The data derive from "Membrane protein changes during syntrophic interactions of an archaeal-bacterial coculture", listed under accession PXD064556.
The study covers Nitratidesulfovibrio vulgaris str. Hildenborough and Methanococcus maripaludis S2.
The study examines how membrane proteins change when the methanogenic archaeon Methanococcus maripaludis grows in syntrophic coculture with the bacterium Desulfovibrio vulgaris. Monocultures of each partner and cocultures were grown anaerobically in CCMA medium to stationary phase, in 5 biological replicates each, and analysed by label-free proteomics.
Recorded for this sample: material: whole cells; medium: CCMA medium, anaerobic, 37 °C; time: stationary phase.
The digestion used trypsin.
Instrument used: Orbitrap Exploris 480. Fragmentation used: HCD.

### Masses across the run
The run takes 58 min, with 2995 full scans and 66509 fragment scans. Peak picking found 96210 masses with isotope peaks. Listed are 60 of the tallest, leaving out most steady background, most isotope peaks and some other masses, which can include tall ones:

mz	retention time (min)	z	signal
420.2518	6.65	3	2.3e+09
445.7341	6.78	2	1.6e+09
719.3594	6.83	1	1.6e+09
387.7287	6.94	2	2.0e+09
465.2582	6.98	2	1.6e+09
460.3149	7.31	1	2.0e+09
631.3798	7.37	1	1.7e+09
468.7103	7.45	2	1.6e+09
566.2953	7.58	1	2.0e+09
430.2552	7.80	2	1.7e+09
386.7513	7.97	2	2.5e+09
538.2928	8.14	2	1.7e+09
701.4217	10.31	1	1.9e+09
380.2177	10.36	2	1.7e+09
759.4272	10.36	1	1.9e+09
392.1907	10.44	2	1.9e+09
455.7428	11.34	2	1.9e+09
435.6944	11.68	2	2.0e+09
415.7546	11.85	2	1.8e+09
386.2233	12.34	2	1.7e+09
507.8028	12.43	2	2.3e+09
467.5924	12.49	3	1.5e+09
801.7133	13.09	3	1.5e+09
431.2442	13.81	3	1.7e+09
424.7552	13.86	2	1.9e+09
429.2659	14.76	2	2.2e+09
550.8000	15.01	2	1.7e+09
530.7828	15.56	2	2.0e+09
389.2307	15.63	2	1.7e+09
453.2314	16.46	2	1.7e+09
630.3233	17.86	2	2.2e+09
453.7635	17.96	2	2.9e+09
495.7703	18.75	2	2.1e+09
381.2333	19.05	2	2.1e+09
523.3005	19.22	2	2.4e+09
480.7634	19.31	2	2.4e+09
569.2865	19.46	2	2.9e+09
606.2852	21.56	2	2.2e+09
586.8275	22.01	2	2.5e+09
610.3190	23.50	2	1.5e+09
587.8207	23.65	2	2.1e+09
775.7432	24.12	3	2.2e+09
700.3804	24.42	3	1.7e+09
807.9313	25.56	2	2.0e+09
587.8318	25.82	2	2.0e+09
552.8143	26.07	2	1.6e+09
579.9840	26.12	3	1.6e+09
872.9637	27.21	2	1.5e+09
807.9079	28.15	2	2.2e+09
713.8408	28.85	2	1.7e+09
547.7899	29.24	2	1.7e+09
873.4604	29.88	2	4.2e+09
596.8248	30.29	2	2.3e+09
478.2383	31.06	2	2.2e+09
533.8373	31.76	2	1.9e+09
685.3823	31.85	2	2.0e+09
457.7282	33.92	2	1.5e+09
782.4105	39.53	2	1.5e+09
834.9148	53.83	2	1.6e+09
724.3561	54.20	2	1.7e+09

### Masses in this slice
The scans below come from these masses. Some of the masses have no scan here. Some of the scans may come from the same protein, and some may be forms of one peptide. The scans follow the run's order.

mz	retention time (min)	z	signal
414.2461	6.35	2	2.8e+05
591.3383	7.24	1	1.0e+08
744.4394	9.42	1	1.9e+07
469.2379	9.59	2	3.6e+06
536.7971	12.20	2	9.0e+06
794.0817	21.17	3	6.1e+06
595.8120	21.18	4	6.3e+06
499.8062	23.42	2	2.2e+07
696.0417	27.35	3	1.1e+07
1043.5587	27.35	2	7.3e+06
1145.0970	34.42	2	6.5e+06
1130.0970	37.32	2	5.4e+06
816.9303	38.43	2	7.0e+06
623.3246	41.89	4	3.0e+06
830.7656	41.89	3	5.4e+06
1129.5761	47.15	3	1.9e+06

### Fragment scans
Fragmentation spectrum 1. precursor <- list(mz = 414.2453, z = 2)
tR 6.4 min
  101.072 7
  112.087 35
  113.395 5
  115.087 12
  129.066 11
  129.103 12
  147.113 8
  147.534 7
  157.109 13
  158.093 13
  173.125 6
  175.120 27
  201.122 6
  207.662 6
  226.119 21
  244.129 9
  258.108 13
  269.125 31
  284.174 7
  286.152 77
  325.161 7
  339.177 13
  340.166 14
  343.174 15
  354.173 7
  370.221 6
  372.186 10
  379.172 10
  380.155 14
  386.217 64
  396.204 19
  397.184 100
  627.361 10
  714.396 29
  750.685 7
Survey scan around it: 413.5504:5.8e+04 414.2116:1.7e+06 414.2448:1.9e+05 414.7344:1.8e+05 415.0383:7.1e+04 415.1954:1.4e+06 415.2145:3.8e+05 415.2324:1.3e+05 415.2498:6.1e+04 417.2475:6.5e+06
Plausible peptides:
1. ISTNKHK | 0.75
2. another sequence or form | 0.25
From: NH(3)-dependent NAD(+) synthetase (nadE, Q6LXK1, Methanococcus maripaludis), if the peptide is right
What each peak is:
- 129.103: y(1)-H2O
- 147.113: y(1)
- 201.122: b(2)
- 284.174: y(2)
- 627.361: y(5)
- 714.396: y(6)

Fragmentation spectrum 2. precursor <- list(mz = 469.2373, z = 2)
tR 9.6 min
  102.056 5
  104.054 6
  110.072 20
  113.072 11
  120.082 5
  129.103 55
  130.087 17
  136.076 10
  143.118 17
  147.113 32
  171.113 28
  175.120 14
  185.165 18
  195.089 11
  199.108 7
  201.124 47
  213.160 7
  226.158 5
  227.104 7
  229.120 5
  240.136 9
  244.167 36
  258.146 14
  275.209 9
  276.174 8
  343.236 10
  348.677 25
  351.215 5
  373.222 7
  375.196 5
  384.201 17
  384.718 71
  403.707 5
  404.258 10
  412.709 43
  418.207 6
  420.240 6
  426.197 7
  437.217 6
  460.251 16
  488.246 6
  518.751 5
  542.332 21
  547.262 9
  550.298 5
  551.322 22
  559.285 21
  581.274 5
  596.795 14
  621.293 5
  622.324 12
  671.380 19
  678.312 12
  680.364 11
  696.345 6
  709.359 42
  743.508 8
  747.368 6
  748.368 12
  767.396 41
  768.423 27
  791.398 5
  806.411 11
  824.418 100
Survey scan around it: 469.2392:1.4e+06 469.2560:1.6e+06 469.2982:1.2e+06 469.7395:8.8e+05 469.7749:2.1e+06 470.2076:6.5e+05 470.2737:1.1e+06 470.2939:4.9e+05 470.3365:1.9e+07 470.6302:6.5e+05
Plausible peptides:
1. DISSMEKK | 0.99
From: Global nitrogen regulator NrpR (nrpR, Q6LZL7, Methanococcus maripaludis)
What each peak is:
- 102.056: imm(E)
- 104.054: imm(M)
- 129.103: y(1)-H2O
- 130.087: y(1)-NH3
- 147.113: y(1)
- 201.124: a(2)
- 229.120: b(2)
- 275.209: y(2)
- 404.258: y(3)
- 622.324: y(5)
- 709.359: y(6)

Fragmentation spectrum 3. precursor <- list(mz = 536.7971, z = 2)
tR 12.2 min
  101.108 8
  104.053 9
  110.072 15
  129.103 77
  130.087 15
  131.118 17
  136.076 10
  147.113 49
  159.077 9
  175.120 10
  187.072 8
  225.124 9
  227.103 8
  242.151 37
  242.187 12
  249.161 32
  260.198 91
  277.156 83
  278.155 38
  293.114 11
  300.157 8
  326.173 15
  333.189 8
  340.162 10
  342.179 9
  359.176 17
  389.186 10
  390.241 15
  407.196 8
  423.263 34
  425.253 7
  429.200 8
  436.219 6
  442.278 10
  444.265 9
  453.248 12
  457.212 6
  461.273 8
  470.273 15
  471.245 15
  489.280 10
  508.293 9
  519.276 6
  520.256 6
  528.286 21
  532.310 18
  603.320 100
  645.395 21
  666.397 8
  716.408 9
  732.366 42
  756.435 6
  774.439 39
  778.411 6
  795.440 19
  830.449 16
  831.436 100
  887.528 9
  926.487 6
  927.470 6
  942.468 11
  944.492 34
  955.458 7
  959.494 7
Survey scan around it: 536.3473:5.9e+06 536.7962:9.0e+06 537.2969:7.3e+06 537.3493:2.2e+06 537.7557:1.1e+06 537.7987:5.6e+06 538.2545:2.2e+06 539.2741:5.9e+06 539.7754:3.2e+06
Plausible peptides:
1. KNNIPVEMK | 0.99
From: Global nitrogen regulator NrpR (nrpR, Q6LZL7, Methanococcus maripaludis)
What each peak is:
- 101.108: a(1)
- 104.053: imm(M)
- 129.103: y(1)-H2O
- 130.087: y(1)-NH3
- 147.113: y(1)
- 278.155: y(2)
- 326.173: int PVE
- 340.162: b(3)-NH3
- 342.179: int NNI
- 389.186: y(3)-H2O
- 407.196: y(3)
- 442.278: a(4)
- 453.248: b(4)-NH3
- 457.212: int PVEM
- 470.273: b(4)
- 528.286: parent-NH3^2
- 603.320: y(5)
- 666.397: b(6)
- 716.408: y(6)
- 778.411: b(7)-NH3
- 795.440: b(7)
- 830.449: y(7)
- 926.487: b(8)
- 927.470: y(8)-NH3
- 944.492: y(8)

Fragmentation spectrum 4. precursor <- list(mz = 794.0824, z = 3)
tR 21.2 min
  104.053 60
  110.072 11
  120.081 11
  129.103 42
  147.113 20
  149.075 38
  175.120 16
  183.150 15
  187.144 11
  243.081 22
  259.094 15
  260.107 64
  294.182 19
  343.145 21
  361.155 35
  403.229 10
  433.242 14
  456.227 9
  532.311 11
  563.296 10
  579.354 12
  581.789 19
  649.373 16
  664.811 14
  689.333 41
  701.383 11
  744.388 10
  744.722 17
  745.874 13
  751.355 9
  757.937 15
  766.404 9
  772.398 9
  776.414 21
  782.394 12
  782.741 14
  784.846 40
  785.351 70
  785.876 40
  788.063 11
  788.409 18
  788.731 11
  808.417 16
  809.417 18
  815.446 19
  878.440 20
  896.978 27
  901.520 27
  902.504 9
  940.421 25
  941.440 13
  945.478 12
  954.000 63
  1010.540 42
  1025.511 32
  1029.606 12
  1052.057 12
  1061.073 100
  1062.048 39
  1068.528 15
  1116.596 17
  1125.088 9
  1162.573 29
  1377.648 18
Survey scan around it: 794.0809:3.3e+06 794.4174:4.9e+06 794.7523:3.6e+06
Plausible peptides:
1. MQTINYDIEDKKGNVVVNTAK | 0.99
From: Global nitrogen regulator NrpR (nrpR, Q6LZL7, Methanococcus maripaludis)
What each peak is:
- 104.053: imm(M)
- 129.103: y(1)-H2O
- 147.113: y(1)
- 243.081: b(2)-NH3
- 260.107: b(2)
- 343.145: b(3)-H2O
- 361.155: b(3)
- 433.242: y(4)
- 456.227: b(4)-H2O
- 532.311: y(5)
- 579.354: y(11)^2
- 701.383: y(13)^2
- 751.355: b(6)
- 757.937: y(14)^2
- 788.409: parent-NH3^3
- 815.446: y(15)^2
- 896.978: y(16)^2
- 901.520: y(9)
- 945.478: y(17)-NH3^2
- 954.000: y(17)^2
- 1010.540: y(18)^2
- 1029.606: y(10)
- 1052.057: y(19)-H2O^2
- 1061.073: y(19)^2
- 1116.596: y(20)-NH3^2
- 1125.088: y(20)^2

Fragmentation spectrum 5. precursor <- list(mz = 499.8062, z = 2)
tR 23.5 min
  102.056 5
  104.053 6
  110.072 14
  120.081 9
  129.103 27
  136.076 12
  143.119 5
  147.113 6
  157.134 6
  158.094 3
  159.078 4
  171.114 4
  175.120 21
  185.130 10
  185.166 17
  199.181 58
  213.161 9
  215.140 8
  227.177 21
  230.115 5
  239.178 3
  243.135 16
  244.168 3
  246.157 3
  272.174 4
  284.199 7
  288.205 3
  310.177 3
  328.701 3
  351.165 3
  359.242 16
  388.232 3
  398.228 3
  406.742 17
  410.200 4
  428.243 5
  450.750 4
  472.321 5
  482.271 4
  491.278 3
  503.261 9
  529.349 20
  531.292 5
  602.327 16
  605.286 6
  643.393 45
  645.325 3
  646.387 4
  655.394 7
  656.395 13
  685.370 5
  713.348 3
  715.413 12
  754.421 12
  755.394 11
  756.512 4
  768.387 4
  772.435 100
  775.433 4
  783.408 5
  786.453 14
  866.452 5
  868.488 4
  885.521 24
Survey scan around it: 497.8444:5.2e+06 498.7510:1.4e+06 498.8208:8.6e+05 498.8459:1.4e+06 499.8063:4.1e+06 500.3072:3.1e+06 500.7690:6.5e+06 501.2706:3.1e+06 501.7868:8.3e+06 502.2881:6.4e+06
Plausible peptides:
1. LLENGIAIR | 0.99
From: 3-deoxy-manno-octulosonate cytidylyltransferase (kdsB, Q726J3, Nitratidesulfovibrio vulgaris)
What each peak is:
- 102.056: imm(E)
- 143.119: int GI-CO
- 157.134: int IA-CO
- 158.094: y(1)-NH3
- 171.114: int GI
- 175.120: y(1)
- 185.130: int IA
- 199.181: a(2)
- 215.140: int LE-CO
- 227.177: b(2)
- 243.135: int LE
- 288.205: y(2)
- 359.242: y(3)
- 529.349: y(5)
- 643.393: y(6)
- 754.421: y(7)-H2O
- 772.435: y(7)
- 868.488: y(8)-NH3
- 885.521: y(8)
Probably co-isolated: VLALAAGVER, 2+, precursor 499.81. Ions: b(2) 213.161, b(3) 284.199, y(5) 531.292, y(6) 602.327, y(7) 715.413, y(8) 786.453

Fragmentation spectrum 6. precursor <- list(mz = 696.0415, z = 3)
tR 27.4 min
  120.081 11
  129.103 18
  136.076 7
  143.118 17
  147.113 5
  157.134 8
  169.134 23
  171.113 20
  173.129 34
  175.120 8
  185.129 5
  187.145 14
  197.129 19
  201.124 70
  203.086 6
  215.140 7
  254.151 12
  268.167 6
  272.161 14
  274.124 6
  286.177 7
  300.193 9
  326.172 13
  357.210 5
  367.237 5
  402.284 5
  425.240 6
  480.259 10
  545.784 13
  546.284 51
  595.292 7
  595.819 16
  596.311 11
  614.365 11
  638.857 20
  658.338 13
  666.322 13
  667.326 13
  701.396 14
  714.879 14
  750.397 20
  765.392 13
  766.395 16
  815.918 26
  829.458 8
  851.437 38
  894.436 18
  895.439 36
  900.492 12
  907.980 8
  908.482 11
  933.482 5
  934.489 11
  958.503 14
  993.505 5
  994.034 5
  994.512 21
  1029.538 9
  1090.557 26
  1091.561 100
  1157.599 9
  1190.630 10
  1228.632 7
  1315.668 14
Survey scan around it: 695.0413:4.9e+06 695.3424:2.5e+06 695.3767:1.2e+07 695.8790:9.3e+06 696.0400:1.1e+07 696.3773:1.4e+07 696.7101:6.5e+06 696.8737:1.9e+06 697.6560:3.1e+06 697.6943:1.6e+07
Plausible peptides:
1. VATLAMALSAQEAQSPDRVK | 0.99
From: 3-deoxy-manno-octulosonate cytidylyltransferase (kdsB, Q726J3, Nitratidesulfovibrio vulgaris)
What each peak is:
- 129.103: y(1)-H2O
- 143.118: a(2)
- 147.113: y(1)
- 171.113: b(2)
- 254.151: b(3)-H2O
- 268.167: int ATL-H2O
- 272.161: b(3)
- 274.124: int AMA
- 286.177: int ATL
- 367.237: b(4)-H2O
- 402.284: y(3)
- 614.365: y(5)
- 658.338: y(12)^2
- 701.396: y(6)
- 714.879: y(13)^2
- 750.397: y(14)^2
- 815.918: y(15)^2
- 829.458: y(7)
- 851.437: y(16)^2
- 900.492: y(8)
- 907.980: y(17)^2
- 908.482: y(17)^2 iso1
- 958.503: y(18)^2
- 1029.538: y(9)
- 1157.599: y(10)
- 1228.632: y(11)
- 1315.668: y(12)
Probably co-isolated: TVVPVEVADAAYR, 2+, precursor 695.38. Ions: y(1) 175.120, b(2) 201.124, b(3) 300.193, y(4) 480.259, y(6) 666.322, y(7) 765.392, y(8) 894.436, y(9) 993.505, y(10) 1090.557

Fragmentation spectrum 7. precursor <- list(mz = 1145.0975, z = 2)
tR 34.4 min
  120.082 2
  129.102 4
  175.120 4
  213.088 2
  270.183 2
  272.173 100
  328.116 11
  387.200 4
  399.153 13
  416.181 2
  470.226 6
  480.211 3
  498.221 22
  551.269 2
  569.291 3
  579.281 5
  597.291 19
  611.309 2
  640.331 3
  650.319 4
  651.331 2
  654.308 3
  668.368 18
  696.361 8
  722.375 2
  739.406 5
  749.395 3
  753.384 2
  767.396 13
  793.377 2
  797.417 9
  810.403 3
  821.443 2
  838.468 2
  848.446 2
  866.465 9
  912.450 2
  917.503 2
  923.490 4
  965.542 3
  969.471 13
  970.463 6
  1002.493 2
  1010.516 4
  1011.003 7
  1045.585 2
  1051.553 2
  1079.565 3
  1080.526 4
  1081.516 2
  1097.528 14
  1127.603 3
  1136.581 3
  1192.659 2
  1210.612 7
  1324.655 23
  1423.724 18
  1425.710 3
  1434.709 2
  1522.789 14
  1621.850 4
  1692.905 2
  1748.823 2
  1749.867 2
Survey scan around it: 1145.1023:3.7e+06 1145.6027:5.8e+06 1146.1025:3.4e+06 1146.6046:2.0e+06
Plausible peptides:
1. LGVPDDAVVVNIQGDEPALDPR | 0.99
From: 3-deoxy-manno-octulosonate cytidylyltransferase (kdsB, Q726J3, Nitratidesulfovibrio vulgaris)
What each peak is:
- 175.120: y(1)
- 213.088: int PD
- 270.183: b(3)
- 272.173: y(2)
- 328.116: int PDD
- 387.200: y(3)
- 399.153: int PDDA
- 498.221: int PDDAV
- 579.281: b(6)-H2O
- 597.291: b(6)
- 650.319: b(7)-H2O
- 654.308: y(12)-NH3^2
- 668.368: y(6)
- 739.406: a(8)
- 749.395: b(8)-H2O
- 753.384: y(14)-NH3^2
- 767.396: b(8)
- 797.417: y(7)
- 838.468: a(9)
- 848.446: b(9)-H2O
- 866.465: b(9)
- 912.450: y(8)
- 965.542: b(10)
- 969.471: y(9)
- 1010.516: y(19)^2
- 1079.565: b(11)
- 1097.528: y(10)
- 1136.581: parent-NH3^2
- 1192.659: b(12)
- 1210.612: y(11)
- 1324.655: y(12)
- 1423.724: y(13)
- 1522.789: y(14)
- 1621.850: y(15)
- 1692.905: y(16)

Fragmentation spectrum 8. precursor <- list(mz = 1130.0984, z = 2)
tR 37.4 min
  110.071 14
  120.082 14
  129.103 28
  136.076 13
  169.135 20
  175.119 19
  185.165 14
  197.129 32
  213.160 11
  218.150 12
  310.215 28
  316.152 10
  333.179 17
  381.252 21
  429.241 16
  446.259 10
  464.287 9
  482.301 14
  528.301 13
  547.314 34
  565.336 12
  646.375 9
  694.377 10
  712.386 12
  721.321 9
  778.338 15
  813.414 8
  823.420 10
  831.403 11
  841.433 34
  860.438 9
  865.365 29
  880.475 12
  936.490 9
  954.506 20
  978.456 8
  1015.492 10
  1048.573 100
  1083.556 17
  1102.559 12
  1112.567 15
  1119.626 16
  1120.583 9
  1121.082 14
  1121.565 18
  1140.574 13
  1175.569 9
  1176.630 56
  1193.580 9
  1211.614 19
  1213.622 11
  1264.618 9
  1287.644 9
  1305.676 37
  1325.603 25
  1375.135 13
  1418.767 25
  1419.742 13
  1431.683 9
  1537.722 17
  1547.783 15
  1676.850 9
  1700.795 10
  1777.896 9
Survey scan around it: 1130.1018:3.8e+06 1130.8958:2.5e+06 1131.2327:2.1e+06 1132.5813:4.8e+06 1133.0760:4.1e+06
Plausible peptides: unknown

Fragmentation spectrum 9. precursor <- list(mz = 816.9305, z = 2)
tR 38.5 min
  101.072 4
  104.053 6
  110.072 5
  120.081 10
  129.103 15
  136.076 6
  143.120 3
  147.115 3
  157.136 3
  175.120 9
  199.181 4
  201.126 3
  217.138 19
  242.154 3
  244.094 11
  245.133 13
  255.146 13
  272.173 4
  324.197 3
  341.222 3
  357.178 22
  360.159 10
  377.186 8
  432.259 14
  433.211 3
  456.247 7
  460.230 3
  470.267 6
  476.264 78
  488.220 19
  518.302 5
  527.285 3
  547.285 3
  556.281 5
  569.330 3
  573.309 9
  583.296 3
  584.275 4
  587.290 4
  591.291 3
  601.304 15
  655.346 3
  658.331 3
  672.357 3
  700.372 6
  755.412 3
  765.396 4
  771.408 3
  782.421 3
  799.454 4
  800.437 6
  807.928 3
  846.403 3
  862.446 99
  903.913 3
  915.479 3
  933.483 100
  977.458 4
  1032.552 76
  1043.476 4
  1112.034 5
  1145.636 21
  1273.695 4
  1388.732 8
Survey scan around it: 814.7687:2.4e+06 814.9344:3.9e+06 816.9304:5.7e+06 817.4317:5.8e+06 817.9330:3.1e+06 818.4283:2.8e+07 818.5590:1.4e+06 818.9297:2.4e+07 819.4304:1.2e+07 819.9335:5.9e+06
Plausible peptides:
1. MLDQLVAPFADASVR | 0.99
From: 3-deoxy-manno-octulosonate cytidylyltransferase (kdsB, Q726J3, Nitratidesulfovibrio vulgaris)
What each peak is:
- 101.072: imm(Q)
- 104.053: imm(M)
- 120.081: imm(F)
- 175.120: y(1)
- 217.138: a(2)
- 244.094: int DQ
- 245.133: b(2)
- 341.222: int QLV
- 357.178: int LDQ
- 360.159: b(3)
- 432.259: y(4)
- 456.247: int DQLV
- 488.220: b(4)
- 547.285: y(5)
- 573.309: a(5)
- 583.296: b(5)-H2O
- 584.275: b(5)-NH3
- 601.304: b(5)
- 700.372: b(6)
- 765.396: y(7)
- 771.408: b(7)
- 807.928: parent-H2O^2
- 862.446: y(8)
- 915.479: y(9)-H2O
- 933.483: y(9)
- 1032.552: y(10)
- 1145.636: y(11)
- 1273.695: y(12)
- 1388.732: y(13)

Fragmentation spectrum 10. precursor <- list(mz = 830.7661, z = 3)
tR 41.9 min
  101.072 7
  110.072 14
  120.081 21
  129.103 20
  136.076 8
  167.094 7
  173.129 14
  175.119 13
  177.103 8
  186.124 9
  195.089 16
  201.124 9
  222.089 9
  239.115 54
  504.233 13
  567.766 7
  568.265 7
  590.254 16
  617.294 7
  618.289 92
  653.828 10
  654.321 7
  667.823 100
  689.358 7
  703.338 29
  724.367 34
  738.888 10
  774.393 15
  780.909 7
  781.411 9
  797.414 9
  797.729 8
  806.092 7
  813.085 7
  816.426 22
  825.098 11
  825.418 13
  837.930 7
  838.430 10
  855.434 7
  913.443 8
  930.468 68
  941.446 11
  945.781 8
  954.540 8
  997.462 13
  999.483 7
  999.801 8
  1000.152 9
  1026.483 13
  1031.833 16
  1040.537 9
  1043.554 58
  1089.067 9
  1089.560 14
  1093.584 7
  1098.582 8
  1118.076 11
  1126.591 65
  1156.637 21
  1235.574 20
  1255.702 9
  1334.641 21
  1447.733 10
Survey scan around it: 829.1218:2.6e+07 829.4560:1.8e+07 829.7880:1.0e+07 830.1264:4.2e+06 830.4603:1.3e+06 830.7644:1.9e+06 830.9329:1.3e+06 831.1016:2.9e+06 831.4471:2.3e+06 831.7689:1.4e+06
Plausible peptides:
1. THGVDRPEDIDVIINLLRENDG | 0.90
From: 3-deoxy-manno-octulosonate cytidylyltransferase (kdsB, Q726J3, Nitratidesulfovibrio vulgaris)
What each peak is:
- 110.072: imm(H)
- 167.094: int HG-CO
- 195.089: int HG
- 239.115: b(2)
- 504.233: b(9)^2
- 590.254: y(5)
- 618.289: b(11)^2
- 667.823: b(12)^2
- 703.338: y(6)
- 724.367: b(13)^2
- 780.909: b(14)^2
- 781.411: b(14)^2 iso1
- 816.426: y(7)
- 837.930: b(15)^2
- 838.430: b(15)^2 iso1
- 913.443: y(8)-NH3
- 930.468: y(8)
- 1043.554: y(9)
- 1089.067: y(19)-H2O^2
- 1089.560: y(19)-NH3^2
- 1093.584: b(19)^2
- 1118.076: y(20)-NH3^2
- 1126.591: y(20)^2
- 1156.637: y(10)
- 1235.574: b(11)
- 1255.702: y(11)
- 1334.641: b(12)
- 1447.733: b(13)

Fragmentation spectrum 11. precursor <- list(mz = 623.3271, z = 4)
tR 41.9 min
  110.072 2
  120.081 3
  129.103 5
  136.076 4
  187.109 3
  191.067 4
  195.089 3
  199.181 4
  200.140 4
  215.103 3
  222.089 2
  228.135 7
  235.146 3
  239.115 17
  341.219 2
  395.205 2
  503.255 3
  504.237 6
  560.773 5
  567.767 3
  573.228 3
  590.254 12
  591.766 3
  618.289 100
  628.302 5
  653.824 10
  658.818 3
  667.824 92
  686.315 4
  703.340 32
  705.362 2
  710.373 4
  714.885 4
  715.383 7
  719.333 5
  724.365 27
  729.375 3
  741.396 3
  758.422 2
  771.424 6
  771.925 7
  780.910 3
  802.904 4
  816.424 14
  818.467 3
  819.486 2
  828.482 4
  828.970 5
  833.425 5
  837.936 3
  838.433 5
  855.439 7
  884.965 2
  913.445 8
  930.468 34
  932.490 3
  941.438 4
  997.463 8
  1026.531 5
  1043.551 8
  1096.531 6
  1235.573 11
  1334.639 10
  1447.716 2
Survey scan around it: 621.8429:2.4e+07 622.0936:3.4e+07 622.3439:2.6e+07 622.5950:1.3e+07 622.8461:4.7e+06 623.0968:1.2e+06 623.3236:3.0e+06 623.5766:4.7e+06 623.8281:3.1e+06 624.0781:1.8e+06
Same neutral mass as scan 10, at another charge and at about the same time. Recurring here: scan 10's b(13)^2, b(14)^2, b(15)^2, y(5), y(6), y(7), y(8) and y(9).
Plausible peptides:
1. THGVDRPEDIDVIINLLRENDG | 0.99
From: 3-deoxy-manno-octulosonate cytidylyltransferase (kdsB, Q726J3, Nitratidesulfovibrio vulgaris)
What each peak is:
- 110.072: imm(H)
- 187.109: int VD-CO
- 191.067: y(2)
- 195.089: int HG
- 200.140: int IN-CO
- 215.103: int VD
- 228.135: int IN
- 239.115: b(2)
- 341.219: int IIN
- 395.205: b(4)
- 504.237: b(9)^2
- 560.773: b(10)^2
- 573.228: y(5)-NH3
- 590.254: y(5)
- 618.289: b(11)^2
- 658.818: b(12)-H2O^2
- 667.824: b(12)^2
- 686.315: y(6)-NH3
- 703.340: y(6)
- 724.365: b(13)^2
- 780.910: b(14)^2
- 816.424: y(7)
- 837.936: b(15)^2
- 838.433: b(15)^2 iso1
- 855.439: y(15)-H2O^2
- 913.445: y(8)-NH3
- 930.468: y(8)
- 1026.531: y(9)-NH3
- 1043.551: y(9)
- 1235.573: b(11)
- 1334.639: b(12)
- 1447.716: b(13)

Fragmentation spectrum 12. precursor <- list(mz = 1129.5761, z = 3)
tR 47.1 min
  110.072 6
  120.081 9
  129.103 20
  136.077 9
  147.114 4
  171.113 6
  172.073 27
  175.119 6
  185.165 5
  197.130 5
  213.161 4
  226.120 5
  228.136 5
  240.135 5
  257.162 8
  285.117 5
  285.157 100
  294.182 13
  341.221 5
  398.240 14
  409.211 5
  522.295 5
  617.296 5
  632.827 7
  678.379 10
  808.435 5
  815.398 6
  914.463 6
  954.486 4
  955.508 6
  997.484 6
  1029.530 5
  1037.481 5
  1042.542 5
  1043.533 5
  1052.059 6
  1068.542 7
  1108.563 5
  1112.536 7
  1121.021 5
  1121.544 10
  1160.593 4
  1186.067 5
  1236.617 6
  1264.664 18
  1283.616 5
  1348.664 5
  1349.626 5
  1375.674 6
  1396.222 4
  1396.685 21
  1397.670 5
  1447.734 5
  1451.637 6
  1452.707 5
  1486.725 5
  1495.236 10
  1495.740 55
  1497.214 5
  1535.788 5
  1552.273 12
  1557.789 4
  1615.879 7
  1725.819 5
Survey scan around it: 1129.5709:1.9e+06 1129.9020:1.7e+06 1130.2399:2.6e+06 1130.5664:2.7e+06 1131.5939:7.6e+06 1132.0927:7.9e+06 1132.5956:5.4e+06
Plausible peptides:
1. NGIIPTPEYGGIVKFEDYEPVNFEGVIDFK | 0.90
From: Global nitrogen regulator NrpR (nrpR, Q6LZL7, Methanococcus maripaludis)
What each peak is:
- 120.081: imm(F)
- 129.103: y(1)-H2O
- 136.077: imm(Y)
- 147.114: y(1)
- 171.113: int GI
- 172.073: b(2)
- 185.165: int IV-CO
- 197.130: int PV
- 213.161: int IV
- 228.136: int GGI
- 257.162: a(3)
- 285.157: b(3)
- 294.182: y(2)
- 398.240: b(4)
- 409.211: y(3)
- 522.295: y(4)
- 617.296: int PEYGGI
- 678.379: y(6)
- 1068.542: y(9)
- 1264.664: y(11)
- 1486.725: y(26)-NH3^2
- 1495.236: y(26)^2

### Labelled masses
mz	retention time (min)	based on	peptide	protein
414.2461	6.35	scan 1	ISTNKHK (uncertain)	nadE, if the peptide is right
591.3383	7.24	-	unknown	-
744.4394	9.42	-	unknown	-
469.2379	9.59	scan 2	DISSMEKK	nrpR
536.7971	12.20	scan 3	KNNIPVEMK	nrpR
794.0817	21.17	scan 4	MQTINYDIEDKKGNVVVNTAK	nrpR
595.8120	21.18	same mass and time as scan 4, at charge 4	MQTINYDIEDKKGNVVVNTAK	nrpR
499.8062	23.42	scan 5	LLENGIAIR	kdsB
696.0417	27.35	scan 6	VATLAMALSAQEAQSPDRVK	kdsB
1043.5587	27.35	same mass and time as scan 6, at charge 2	VATLAMALSAQEAQSPDRVK	kdsB
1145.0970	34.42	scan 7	LGVPDDAVVVNIQGDEPALDPR	kdsB
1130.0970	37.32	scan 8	unknown	-
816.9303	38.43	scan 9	MLDQLVAPFADASVR	kdsB
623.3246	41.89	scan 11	THGVDRPEDIDVIINLLRENDG	kdsB
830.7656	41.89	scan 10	THGVDRPEDIDVIINLLRENDG	kdsB
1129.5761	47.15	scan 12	NGIIPTPEYGGIVKFEDYEPVNFEGVIDFK	nrpR

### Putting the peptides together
- Scans 2, 3, 4 and 12: 4 peptides of Global nitrogen regulator NrpR (nrpR, Q6LZL7, Methanococcus maripaludis). These scans cover residues 159-188, 293-300, 327-347 and 511-519 of its 536 residues.
- Scans 5, 6, 7, 9, 10 and 11: 5 peptides of 3-deoxy-manno-octulosonate cytidylyltransferase (kdsB, Q726J3, Nitratidesulfovibrio vulgaris). These scans cover residues 91-147, 215-223 and 231-252 of its 252 residues.